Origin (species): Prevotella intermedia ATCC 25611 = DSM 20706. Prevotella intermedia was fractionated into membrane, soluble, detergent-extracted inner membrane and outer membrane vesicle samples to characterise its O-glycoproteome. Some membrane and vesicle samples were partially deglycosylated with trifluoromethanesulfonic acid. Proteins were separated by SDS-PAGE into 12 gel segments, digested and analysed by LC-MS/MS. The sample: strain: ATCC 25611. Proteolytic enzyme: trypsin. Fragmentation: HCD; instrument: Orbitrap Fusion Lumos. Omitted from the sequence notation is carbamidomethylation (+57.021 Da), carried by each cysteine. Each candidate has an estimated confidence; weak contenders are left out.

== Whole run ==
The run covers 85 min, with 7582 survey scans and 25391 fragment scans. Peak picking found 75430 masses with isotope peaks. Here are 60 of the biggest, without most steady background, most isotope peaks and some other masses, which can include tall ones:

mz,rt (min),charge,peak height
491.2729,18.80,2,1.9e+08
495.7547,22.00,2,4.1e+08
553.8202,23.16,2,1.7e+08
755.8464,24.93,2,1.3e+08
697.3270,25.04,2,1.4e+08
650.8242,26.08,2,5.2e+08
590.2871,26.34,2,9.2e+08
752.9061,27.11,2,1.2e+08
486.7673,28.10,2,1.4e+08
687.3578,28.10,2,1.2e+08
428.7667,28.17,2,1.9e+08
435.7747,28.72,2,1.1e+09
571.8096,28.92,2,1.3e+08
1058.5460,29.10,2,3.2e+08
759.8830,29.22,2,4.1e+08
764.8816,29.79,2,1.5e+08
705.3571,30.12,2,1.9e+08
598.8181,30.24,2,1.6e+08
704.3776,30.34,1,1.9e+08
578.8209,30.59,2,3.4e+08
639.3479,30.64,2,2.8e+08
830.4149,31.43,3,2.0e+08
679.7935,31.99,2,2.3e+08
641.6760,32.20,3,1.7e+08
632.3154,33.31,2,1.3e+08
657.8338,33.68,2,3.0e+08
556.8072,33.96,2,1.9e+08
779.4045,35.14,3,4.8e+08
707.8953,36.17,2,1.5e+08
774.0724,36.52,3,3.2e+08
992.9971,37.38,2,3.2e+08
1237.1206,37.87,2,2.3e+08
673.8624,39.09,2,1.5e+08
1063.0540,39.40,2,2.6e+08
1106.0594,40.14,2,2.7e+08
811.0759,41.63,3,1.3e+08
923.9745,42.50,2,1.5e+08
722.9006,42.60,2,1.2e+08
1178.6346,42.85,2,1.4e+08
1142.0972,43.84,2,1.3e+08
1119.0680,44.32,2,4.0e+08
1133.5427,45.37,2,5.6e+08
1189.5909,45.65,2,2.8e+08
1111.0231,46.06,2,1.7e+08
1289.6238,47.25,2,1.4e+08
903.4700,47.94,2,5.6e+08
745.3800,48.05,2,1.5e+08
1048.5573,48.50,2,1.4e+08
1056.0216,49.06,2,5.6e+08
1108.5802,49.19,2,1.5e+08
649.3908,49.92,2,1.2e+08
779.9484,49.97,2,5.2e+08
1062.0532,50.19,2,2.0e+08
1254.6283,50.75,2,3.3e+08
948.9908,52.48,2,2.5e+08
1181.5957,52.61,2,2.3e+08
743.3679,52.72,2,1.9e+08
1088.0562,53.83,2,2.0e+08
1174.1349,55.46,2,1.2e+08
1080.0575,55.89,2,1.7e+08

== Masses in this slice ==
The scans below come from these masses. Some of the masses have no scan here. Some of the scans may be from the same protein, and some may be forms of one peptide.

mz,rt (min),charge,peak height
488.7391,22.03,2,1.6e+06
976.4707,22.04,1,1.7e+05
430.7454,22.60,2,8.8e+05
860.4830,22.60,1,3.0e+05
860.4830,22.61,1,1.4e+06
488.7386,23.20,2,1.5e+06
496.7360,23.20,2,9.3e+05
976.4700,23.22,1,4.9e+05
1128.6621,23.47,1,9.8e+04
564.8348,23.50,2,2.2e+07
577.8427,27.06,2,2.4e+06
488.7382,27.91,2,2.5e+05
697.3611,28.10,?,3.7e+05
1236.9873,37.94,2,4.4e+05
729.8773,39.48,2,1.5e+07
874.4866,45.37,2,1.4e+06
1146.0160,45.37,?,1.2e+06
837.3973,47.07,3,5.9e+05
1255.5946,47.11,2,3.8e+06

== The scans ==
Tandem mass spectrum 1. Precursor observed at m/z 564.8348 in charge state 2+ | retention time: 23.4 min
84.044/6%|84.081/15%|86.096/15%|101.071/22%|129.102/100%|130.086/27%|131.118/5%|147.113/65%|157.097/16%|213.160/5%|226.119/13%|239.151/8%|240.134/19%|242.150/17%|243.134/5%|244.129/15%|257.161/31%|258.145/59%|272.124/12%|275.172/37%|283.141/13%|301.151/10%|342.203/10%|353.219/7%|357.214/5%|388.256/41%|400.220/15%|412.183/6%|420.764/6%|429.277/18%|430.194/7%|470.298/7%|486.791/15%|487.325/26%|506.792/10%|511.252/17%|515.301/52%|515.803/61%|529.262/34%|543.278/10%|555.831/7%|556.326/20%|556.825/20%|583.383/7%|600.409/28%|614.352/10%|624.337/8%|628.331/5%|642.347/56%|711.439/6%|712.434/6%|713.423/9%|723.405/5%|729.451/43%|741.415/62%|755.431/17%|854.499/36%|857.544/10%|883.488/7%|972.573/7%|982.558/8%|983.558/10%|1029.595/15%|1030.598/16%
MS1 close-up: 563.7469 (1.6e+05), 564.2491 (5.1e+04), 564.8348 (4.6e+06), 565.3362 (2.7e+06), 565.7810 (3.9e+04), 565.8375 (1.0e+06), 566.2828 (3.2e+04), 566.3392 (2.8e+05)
Proposed peptide: VGDKEIVLQK, probability 0.99
Fragment ions: 147.113 is y1 +K | 275.172 is y2 +Q | 388.256 is y3 +L | 487.325 is y4 +V | 600.409 is y5 +I | 729.451 is y6 +E | 857.544 is y7 +K | 429.277 is y7++ | 972.573 is y8 +D | 486.791 is y8++ | 1029.595 is y9 +G | 515.301 is y9++ | 157.097 is b2 +VG | 272.124 is b3 +D | 400.220 is b4 +K | 529.262 is b5 +E | 642.347 is b6 +I | 741.415 is b7 +V | 854.499 is b8 +L | 982.558 is b9 +Q | 130.086 is y1-NH3 | 257.161 is y2-H2O | 258.145 is y2-NH3 | 470.298 is y4-NH3 | 583.383 is y5-NH3 | 711.439 is y6-H2O | 420.764 is y7-NH3++ | 506.792 is y9-NH3++ | 511.252 is b5-H2O | 624.337 is b6-H2O | 723.405 is b7-H2O | 129.102 is a2 | 244.129 is a3 | 614.352 is a6 | 713.423 is a7 | 555.831 is precursor-H2O++ | 556.326 is precursor-NH3++ | 213.160 is int. IV | 242.150 is int. LQ | 243.134 is int. EI | 301.151 is int. GDK | 342.203 is int. EIV | 430.194 is int. GDKE | 84.044 is imm(E-H2O) | 84.081 is imm(K-NH3) | 86.096 is imm(L/I) | 101.071 is imm(Q) | 515.803 is y9++ 13C | 556.825 is precursor-NH3++ 13C | 983.558 is b9 13C | 1030.598 is y9 13C

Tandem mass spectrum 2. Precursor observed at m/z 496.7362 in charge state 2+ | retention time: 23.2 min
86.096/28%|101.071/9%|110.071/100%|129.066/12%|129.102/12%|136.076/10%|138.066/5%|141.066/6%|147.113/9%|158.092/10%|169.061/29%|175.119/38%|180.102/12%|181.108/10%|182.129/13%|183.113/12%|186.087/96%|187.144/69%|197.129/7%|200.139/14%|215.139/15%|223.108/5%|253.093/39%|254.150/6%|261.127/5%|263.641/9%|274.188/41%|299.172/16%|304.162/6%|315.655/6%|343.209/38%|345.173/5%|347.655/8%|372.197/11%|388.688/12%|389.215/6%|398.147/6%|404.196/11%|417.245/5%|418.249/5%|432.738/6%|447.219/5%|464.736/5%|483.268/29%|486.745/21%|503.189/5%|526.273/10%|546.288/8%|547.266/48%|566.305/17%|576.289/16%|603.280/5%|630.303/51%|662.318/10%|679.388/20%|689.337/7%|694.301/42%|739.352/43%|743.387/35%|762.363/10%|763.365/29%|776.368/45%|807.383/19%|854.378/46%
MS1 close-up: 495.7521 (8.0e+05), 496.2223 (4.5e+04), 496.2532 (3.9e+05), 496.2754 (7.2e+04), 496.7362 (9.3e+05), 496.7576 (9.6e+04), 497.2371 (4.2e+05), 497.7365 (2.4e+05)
Proposed peptide: GQIM(+15.99)GM(+15.99)PAR, probability 0.99
Fragment ions: 175.119 is y1 +R | 343.209 is y3 +PA | 547.266 is y5 +GM(+15.99) | 694.301 is y6 +M(+15.99) | 347.655 is y6++ | 807.383 is y7 +I | 404.196 is y7++ | 186.087 is b2 +GQ | 299.172 is b3 +I | 483.268 is y5-CH4SO | 630.303 is y6-CH4SO | 315.655 is y6-CH4SO++ | 743.387 is y7-CH4SO | 372.197 is y7-CH4SO++ | 169.061 is b2-NH3 | 158.092 is a2 | 464.736 is precursor-CH4SO++ | 86.096 is imm(L/I) | 101.071 is imm(Q)
Likely interfering peptide: TLSYHDVR, charge 2, m/z 495.75; its peaks: 215.139 is b2 | 274.188 is y2 | 389.215 is y3 | 526.273 is y4 | 689.337 is y5 | 776.368 is y6

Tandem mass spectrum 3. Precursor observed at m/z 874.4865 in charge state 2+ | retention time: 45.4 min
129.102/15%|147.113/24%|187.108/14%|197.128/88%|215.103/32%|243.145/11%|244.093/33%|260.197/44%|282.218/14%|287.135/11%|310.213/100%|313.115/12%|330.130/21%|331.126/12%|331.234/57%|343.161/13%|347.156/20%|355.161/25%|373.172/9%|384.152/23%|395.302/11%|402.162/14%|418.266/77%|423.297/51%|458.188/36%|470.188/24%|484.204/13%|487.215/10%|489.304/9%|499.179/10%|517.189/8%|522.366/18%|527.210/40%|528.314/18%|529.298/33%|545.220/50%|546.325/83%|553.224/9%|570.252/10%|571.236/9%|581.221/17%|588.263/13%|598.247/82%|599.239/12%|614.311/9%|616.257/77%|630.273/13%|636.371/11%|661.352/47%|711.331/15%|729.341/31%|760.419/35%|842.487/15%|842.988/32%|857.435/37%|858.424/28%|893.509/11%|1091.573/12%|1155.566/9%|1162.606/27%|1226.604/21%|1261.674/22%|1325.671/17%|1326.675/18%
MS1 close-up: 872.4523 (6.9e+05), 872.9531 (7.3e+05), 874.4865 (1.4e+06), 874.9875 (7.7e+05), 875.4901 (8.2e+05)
Proposed peptide: (+26.02)-IGIIVAM(+15.99)DKEFTQLK, probability 0.85
Fragment ions: 147.113 is y1 +K | 260.197 is y2 +L | 489.304 is y4 +TQ | 636.371 is y5 +F | 893.509 is y7 +KE | 1155.566 is y9 +M(+15.99)D | 1226.604 is y10 +A | 1325.671 is y11 +V | 197.128 is b2 +(+26.02)-IG | 310.213 is b3 +I | 423.297 is b4 +I | 522.366 is b5 +V | 129.102 is y1-H2O | 1091.573 is y9-CH4SO | 1162.606 is y10-CH4SO | 1261.674 is y11-CH4SO | 282.218 is a3 | 395.302 is a4 | 842.487 is precursor-CH4SO++ | 355.161 is int. DKE-H2O | 373.172 is int. DKE | 1326.675 is y11 13C

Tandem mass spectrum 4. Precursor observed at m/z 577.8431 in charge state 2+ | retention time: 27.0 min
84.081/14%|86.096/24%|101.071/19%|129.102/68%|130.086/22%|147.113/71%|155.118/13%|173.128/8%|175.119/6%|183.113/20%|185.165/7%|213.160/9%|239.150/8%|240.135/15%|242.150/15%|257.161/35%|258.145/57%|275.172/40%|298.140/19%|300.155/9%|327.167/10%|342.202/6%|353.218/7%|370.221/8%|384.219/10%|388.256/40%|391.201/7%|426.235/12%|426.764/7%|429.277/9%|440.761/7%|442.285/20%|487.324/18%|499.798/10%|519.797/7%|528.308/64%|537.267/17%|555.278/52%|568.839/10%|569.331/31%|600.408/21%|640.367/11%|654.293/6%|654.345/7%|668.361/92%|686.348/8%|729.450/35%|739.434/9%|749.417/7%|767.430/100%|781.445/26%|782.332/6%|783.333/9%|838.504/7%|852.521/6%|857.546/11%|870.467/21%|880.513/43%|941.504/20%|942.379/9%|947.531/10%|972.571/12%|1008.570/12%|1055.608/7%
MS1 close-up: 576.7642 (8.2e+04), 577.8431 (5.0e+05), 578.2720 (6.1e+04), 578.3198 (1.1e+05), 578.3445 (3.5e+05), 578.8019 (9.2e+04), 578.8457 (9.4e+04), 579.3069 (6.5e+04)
Proposed peptide: none found

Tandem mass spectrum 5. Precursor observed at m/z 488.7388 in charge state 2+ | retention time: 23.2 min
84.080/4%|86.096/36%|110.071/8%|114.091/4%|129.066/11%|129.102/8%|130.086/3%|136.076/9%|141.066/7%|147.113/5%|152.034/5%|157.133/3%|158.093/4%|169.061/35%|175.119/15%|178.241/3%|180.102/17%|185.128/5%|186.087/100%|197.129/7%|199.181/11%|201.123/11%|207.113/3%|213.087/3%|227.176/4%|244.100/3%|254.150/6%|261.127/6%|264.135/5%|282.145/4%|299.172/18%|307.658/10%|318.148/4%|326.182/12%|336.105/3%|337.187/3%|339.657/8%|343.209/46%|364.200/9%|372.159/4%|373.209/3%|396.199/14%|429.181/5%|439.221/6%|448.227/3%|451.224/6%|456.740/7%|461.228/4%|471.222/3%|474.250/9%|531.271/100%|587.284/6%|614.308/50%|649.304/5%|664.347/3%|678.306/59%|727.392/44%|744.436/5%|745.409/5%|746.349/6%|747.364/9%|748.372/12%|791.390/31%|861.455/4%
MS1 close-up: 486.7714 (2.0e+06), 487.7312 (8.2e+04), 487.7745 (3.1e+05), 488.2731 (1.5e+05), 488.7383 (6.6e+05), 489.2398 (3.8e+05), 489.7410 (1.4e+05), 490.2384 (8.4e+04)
Relative to scan 2, this peptide measures about 15.99 Da lighter. The peaks in common include scan 2's b2, b3, y1 and y3. Moved by the same mass, divided by the ion's charge: that scan's y5 to 531.271, y6 to 678.306, y6++ to 339.657, y7 to 791.390, y7++ to 396.199.
Proposed peptide: GQIM(+15.99)GMPAR, probability 0.99
Fragment ions: 175.119 is y1 +R | 343.209 is y3 +PA | 474.250 is y4 +M | 531.271 is y5 +G | 678.306 is y6 +M(+15.99) | 339.657 is y6++ | 791.390 is y7 +I | 396.199 is y7++ | 186.087 is b2 +GQ | 299.172 is b3 +I | 326.182 is y3-NH3 | 614.308 is y6-CH4SO | 307.658 is y6-CH4SO++ | 727.392 is y7-CH4SO | 364.200 is y7-CH4SO++ | 169.061 is b2-NH3 | 282.145 is b3-NH3 | 429.181 is b4-NH3 | 158.093 is a2 | 456.740 is precursor-CH4SO++ | 261.127 is int. IM(+15.99) | 318.148 is int. IM(+15.99)G | 336.105 is int. M(+15.99)GM | 86.096 is imm(L/I)

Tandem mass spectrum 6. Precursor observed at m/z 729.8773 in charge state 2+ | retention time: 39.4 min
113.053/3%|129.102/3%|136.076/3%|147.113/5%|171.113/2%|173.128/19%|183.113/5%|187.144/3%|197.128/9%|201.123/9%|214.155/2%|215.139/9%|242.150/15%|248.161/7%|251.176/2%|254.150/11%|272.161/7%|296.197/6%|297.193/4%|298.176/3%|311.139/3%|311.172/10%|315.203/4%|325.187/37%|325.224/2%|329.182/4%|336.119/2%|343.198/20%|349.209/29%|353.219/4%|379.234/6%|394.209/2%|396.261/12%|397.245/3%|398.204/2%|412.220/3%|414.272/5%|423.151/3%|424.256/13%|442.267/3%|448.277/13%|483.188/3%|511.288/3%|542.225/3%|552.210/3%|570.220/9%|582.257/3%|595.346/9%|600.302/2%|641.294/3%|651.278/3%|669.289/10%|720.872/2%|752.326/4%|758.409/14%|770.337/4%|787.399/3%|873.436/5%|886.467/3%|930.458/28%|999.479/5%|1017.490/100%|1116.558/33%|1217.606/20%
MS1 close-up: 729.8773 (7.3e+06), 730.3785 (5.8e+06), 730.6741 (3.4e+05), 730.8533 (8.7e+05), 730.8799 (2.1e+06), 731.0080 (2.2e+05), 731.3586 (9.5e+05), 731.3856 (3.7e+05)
Proposed peptide: AGLTVSGDYFVTTK, probability 0.99
Fragment ions: 147.113 is y1 +K | 248.161 is y2 +T | 349.209 is y3 +T | 448.277 is y4 +V | 595.346 is y5 +F | 758.409 is y6 +Y | 873.436 is y7 +D | 930.458 is y8 +G | 1017.490 is y9 +S | 1116.558 is y10 +V | 1217.606 is y11 +T | 242.150 is b3 +AGL | 343.198 is b4 +T | 442.267 is b5 +V | 129.102 is y1-H2O | 999.479 is y9-H2O | 600.302 is y11-H2O++ | 325.187 is b4-H2O | 424.256 is b5-H2O | 511.288 is b6-H2O | 214.155 is a3 | 315.203 is a4 | 414.272 is a5 | 720.872 is precursor-H2O++ | 171.113 is int. GL | 173.128 is int. TV-CO | 183.113 is int. TV-H2O | 187.144 is int. LT-CO | 197.128 is int. LT-H2O | 201.123 is int. TV | 215.139 is int. LT | 254.150 is int. GLT-H2O | 272.161 is int. GLT | 311.139 is int. YF | 336.119 is int. GDY | 423.151 is int. SGDY | 483.188 is int. GDYF | 136.076 is imm(Y)

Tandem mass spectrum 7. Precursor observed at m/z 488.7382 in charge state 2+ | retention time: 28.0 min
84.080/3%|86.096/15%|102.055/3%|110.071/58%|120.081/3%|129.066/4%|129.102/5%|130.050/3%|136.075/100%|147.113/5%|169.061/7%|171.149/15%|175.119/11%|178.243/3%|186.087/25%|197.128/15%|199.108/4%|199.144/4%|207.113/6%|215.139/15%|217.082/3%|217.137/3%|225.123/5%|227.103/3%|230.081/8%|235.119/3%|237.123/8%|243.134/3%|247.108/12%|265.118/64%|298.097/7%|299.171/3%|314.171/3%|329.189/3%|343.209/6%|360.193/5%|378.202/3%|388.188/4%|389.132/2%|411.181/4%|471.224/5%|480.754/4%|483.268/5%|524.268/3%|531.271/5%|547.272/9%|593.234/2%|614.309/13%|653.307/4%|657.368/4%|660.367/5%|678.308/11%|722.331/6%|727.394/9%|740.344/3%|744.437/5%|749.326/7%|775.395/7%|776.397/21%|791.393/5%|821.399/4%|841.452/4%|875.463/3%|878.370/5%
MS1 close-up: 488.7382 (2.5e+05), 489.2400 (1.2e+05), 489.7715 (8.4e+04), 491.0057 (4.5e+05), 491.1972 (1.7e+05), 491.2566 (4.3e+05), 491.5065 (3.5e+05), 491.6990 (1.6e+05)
The same precursor as scan 5, but 5 min later. Recurring here: that scan's b2, b3, y1, y3, y5, y6 and y7.
Proposed peptide: GQIM(+15.99)GMPAR, probability 0.70 or GQIMGM(+15.99)PAR, probability 0.15
Positional isomers that this scan does not fully resolve.
Fragment ions for the first candidate: 175.119 is y1 +R | 343.209 is y3 +PA | 531.271 is y5 +GM | 678.308 is y6 +M(+15.99) | 791.393 is y7 +I | 186.087 is b2 +GQ | 299.171 is b3 +I | 614.309 is y6-CH4SO | 727.394 is y7-CH4SO | 169.061 is b2-NH3 | 86.096 is imm(L/I)

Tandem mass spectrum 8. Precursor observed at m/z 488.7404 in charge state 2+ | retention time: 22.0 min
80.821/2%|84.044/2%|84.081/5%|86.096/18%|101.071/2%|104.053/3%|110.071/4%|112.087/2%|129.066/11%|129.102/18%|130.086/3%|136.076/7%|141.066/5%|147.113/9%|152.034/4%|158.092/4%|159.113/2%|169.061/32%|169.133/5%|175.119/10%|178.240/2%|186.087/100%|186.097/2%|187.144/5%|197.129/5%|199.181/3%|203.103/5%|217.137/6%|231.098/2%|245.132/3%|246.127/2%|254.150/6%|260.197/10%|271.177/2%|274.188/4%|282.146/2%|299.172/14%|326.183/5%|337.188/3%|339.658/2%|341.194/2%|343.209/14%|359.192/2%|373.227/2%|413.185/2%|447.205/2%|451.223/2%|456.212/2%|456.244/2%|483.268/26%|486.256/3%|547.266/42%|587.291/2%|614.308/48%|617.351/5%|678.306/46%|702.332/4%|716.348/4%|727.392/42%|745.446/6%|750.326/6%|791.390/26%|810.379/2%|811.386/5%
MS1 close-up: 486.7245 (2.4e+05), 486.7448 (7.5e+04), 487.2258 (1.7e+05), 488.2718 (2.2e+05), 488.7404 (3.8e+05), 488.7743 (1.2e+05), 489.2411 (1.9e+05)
The same precursor as scan 5. A modification may sit on another residue here, which would move the fragments between the two sites. Recurring here: that scan's b2, b3, y1, y3, y6, y6++ and y7.
Proposed peptide: GQIMGM(+15.99)PAR, probability 0.95
Fragment ions: 175.119 is y1 +R | 343.209 is y3 +PA | 547.266 is y5 +GM(+15.99) | 678.306 is y6 +M | 339.658 is y6++ | 791.390 is y7 +I | 186.087 is b2 +GQ | 299.172 is b3 +I | 326.183 is y3-NH3 | 483.268 is y5-CH4SO | 614.308 is y6-CH4SO | 727.392 is y7-CH4SO | 169.061 is b2-NH3 | 282.146 is b3-NH3 | 413.185 is b4-NH3 | 158.092 is a2 | 271.177 is a3 | 217.137 is int. IM-CO | 245.132 is int. IM | 84.044 is imm(Q-NH3) | 86.096 is imm(L/I) | 101.071 is imm(Q) | 104.053 is imm(M) | 112.087 is imm(R-NH3)
Likely interfering peptide: TEKLEDLK, charge 2, m/z 488.27; its peaks: 147.113 is y1 | 231.098 is b2 | 260.197 is y2 | 359.192 is b3 | 617.351 is y5 | 716.348 is b6 | 745.446 is y6

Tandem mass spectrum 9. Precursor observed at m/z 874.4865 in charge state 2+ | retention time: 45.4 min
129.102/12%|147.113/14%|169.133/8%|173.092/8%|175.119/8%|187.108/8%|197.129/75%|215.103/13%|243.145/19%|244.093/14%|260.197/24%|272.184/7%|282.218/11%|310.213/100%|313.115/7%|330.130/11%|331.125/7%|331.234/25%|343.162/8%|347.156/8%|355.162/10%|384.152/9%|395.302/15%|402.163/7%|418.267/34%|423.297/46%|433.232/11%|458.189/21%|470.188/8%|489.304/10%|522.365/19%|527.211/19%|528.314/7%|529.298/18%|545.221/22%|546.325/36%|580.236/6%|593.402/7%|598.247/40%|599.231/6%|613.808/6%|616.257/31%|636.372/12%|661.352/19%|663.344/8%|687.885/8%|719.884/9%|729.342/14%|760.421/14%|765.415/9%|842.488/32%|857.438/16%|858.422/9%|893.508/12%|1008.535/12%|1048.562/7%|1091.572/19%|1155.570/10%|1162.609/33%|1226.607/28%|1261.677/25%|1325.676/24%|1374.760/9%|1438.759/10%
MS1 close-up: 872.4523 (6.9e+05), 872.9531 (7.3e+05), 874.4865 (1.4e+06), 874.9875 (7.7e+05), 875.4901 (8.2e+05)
The same precursor as scan 3 and at about the same time. Recurring here: that scan's y1, y2, y4, y5, y7, y9, y10 and y11.
Proposed peptide: (+26.02)-IGIIVAM(+15.99)DKEFTQLK, probability 0.90
Fragment ions: 147.113 is y1 +K | 260.197 is y2 +L | 489.304 is y4 +TQ | 636.372 is y5 +F | 765.415 is y6 +E | 893.508 is y7 +K | 1008.535 is y8 +D | 1155.570 is y9 +M(+15.99) | 1226.607 is y10 +A | 613.808 is y10++ | 1325.676 is y11 +V | 663.344 is y11++ | 1438.759 is y12 +I | 719.884 is y12++ | 197.129 is b2 +(+26.02)-IG | 310.213 is b3 +I | 423.297 is b4 +I | 522.365 is b5 +V | 593.402 is b6 +A | 129.102 is y1-H2O | 1091.572 is y9-CH4SO | 1162.609 is y10-CH4SO | 1261.677 is y11-CH4SO | 1374.760 is y12-CH4SO | 687.885 is y12-CH4SO++ | 169.133 is a2 | 282.218 is a3 | 395.302 is a4 | 842.488 is precursor-CH4SO++

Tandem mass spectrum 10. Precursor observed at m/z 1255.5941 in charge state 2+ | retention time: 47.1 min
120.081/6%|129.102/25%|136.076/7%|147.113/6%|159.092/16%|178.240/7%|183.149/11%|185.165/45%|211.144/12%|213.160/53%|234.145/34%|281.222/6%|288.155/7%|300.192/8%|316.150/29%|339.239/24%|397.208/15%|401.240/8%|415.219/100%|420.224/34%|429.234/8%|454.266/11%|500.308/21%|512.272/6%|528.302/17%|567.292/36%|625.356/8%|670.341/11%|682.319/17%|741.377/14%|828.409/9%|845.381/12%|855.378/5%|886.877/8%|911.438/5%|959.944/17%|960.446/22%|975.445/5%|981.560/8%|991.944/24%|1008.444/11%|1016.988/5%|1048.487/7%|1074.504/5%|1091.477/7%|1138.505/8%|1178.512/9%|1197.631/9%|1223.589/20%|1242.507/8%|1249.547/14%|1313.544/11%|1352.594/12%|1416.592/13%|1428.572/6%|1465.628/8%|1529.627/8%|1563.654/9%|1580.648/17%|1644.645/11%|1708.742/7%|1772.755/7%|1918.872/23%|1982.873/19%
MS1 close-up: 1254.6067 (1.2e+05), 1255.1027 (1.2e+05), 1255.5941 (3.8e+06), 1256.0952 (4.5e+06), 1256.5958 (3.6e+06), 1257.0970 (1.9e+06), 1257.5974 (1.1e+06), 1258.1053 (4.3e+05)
Proposed peptide: VISDIPLKDTDASM(+15.99)YYDFWSK, probability 0.99
Fragment ions: 147.113 is y1 +K | 234.145 is y2 +S | 420.224 is y3 +W | 567.292 is y4 +F | 682.319 is y5 +D | 845.381 is y6 +Y | 1008.444 is y7 +Y | 1242.507 is y9 +SM(+15.99) | 1313.544 is y10 +A | 1428.572 is y11 +D | 1529.627 is y12 +T | 1644.645 is y13 +D | 1772.755 is y14 +K | 886.877 is y14++ | 1982.873 is y16 +PL | 991.944 is y16++ | 1048.487 is y17++ +I | 213.160 is b2 +VI | 300.192 is b3 +S | 415.219 is b4 +D | 528.302 is b5 +I | 625.356 is b6 +P | 981.560 is b9 +LKD | 1197.631 is b11 +TD | 129.102 is y1-H2O | 1091.477 is y8-CH4SO | 1178.512 is y9-CH4SO | 1249.547 is y10-CH4SO | 1465.628 is y12-CH4SO | 1580.648 is y13-CH4SO | 1708.742 is y14-CH4SO | 1918.872 is y16-CH4SO | 959.944 is y16-CH4SO++ | 397.208 is b4-H2O | 185.165 is a2 | 500.308 is a5 | 1223.589 is precursor-CH4SO++ | 183.149 is int. IP-CO | 211.144 is int. IP | 316.150 is int. ISD | 339.239 is int. PLK | 429.234 is int. ISDI | 454.266 is int. PLKD | 670.341 is int. PLKDTD | 120.081 is imm(F) | 136.076 is imm(Y) | 159.092 is imm(W) | 960.446 is y16-CH4SO++ 13C

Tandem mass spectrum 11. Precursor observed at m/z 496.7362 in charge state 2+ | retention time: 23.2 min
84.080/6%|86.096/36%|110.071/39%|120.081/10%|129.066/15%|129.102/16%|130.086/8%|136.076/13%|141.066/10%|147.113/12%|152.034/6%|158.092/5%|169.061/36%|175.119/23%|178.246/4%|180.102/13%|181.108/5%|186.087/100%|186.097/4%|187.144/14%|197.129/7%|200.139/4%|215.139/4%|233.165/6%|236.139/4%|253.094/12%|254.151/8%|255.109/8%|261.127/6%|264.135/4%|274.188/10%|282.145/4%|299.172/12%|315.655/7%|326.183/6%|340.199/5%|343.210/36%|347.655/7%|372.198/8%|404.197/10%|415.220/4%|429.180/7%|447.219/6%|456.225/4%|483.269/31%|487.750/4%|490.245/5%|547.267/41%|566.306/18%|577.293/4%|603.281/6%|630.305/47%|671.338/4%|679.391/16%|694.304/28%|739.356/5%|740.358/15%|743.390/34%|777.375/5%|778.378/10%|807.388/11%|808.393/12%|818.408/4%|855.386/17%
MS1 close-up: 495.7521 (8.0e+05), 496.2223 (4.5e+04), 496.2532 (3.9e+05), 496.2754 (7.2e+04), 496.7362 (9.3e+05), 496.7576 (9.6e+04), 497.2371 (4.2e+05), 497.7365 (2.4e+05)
The same precursor as scan 2 and at about the same time. The peaks in common include that scan's b3, y1, y3, y5, y6, y6++, y7 and y7++.
Proposed peptide: GQIM(+15.99)GM(+15.99)PAR, probability 0.99
Fragment ions: 175.119 is y1 +R | 343.210 is y3 +PA | 490.245 is y4 +M(+15.99) | 547.267 is y5 +G | 694.304 is y6 +M(+15.99) | 347.655 is y6++ | 807.388 is y7 +I | 404.197 is y7++ | 186.087 is b2 +GQ | 299.172 is b3 +I | 326.183 is y3-NH3 | 483.269 is y5-CH4SO | 630.305 is y6-CH4SO | 315.655 is y6-CH4SO++ | 743.390 is y7-CH4SO | 372.198 is y7-CH4SO++ | 169.061 is b2-NH3 | 282.145 is b3-NH3 | 429.180 is b4-NH3 | 158.092 is a2 | 261.127 is int. IM(+15.99) | 86.096 is imm(L/I)

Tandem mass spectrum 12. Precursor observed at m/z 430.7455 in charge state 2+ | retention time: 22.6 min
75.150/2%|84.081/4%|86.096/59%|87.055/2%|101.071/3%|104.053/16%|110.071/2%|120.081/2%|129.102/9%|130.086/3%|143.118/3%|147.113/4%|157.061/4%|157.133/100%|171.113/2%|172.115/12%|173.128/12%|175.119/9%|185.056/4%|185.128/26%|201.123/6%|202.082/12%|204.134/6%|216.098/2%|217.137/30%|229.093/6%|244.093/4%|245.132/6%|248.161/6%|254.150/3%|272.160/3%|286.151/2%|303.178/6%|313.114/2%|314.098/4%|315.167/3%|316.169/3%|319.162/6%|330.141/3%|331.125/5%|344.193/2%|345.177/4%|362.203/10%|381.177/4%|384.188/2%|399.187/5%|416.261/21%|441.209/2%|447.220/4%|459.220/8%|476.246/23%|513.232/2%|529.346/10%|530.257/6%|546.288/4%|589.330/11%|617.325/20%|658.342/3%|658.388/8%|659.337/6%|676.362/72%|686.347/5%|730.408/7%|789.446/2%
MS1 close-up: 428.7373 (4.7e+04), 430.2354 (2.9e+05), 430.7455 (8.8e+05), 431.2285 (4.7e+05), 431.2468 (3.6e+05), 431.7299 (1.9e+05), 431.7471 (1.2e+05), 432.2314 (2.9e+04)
Proposed peptide: ALSLNNTK, probability 0.99
Fragment ions: 147.113 is y1 +K | 248.161 is y2 +T | 362.203 is y3 +N | 476.246 is y4 +N | 589.330 is y5 +L | 676.362 is y6 +S | 789.446 is y7 +L | 185.128 is b2 +AL | 272.160 is b3 +S | 129.102 is y1-H2O | 130.086 is y1-NH3 | 344.193 is y3-H2O | 345.177 is y3-NH3 | 459.220 is y4-NH3 | 659.337 is y6-NH3 | 254.150 is b3-H2O | 157.133 is a2 | 173.128 is int. LS-CO | 201.123 is int. LS | 216.098 is int. NT | 229.093 is int. NN | 315.167 is int. SLN | 330.141 is int. NNT | 84.081 is imm(K-NH3) | 86.096 is imm(L/I) | 87.055 is imm(N)

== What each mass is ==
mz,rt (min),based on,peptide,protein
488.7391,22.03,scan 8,GQIMGM(+15.99)PAR,adenosylhomocysteine nucleosidase (A0A2D3NB28)
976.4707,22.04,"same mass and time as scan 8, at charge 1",GQIMGM(+15.99)PAR,adenosylhomocysteine nucleosidase (A0A2D3NB28)
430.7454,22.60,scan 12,ALSLNNTK,adenosylhomocysteine nucleosidase (A0A2D3NB28)
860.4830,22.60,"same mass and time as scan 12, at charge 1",ALSLNNTK,adenosylhomocysteine nucleosidase (A0A2D3NB28)
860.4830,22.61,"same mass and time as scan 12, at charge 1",ALSLNNTK,adenosylhomocysteine nucleosidase (A0A2D3NB28)
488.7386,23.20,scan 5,GQIM(+15.99)GMPAR,adenosylhomocysteine nucleosidase (A0A2D3NB28)
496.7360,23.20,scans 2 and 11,GQIM(+15.99)GM(+15.99)PAR,adenosylhomocysteine nucleosidase (A0A2D3NB28)
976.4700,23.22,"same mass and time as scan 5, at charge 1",GQIM(+15.99)GMPAR,adenosylhomocysteine nucleosidase (A0A2D3NB28)
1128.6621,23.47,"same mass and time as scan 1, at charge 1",VGDKEIVLQK,adenosylhomocysteine nucleosidase (A0A2D3NB28)
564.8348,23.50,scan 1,VGDKEIVLQK,adenosylhomocysteine nucleosidase (A0A2D3NB28)
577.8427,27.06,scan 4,not assigned,-
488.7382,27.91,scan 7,GQIM(+15.99)GMPAR (site uncertain),adenosylhomocysteine nucleosidase (A0A2D3NB28)
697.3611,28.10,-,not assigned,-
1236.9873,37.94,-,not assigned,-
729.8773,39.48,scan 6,AGLTVSGDYFVTTK,adenosylhomocysteine nucleosidase (A0A2D3NB28)
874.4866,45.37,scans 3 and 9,(+26.02)-IGIIVAM(+15.99)DKEFTQLK,adenosylhomocysteine nucleosidase (A0A2D3NB28)
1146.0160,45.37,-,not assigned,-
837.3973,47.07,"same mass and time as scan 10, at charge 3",VISDIPLKDTDASM(+15.99)YYDFWSK,adenosylhomocysteine nucleosidase (A0A2D3NB28)
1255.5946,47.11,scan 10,VISDIPLKDTDASM(+15.99)YYDFWSK,adenosylhomocysteine nucleosidase (A0A2D3NB28)

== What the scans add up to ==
- Scans 1, 2, 3, 5, 6, 7, 8, 9, 10, 11 and 12: 6 peptides of adenosylhomocysteine nucleosidase (CTM50_05945, A0A2D3NB28). These scans cover residues 3-17, 38-47, 109-117, 128-135, 144-157 and 196-216 of its 232 residues.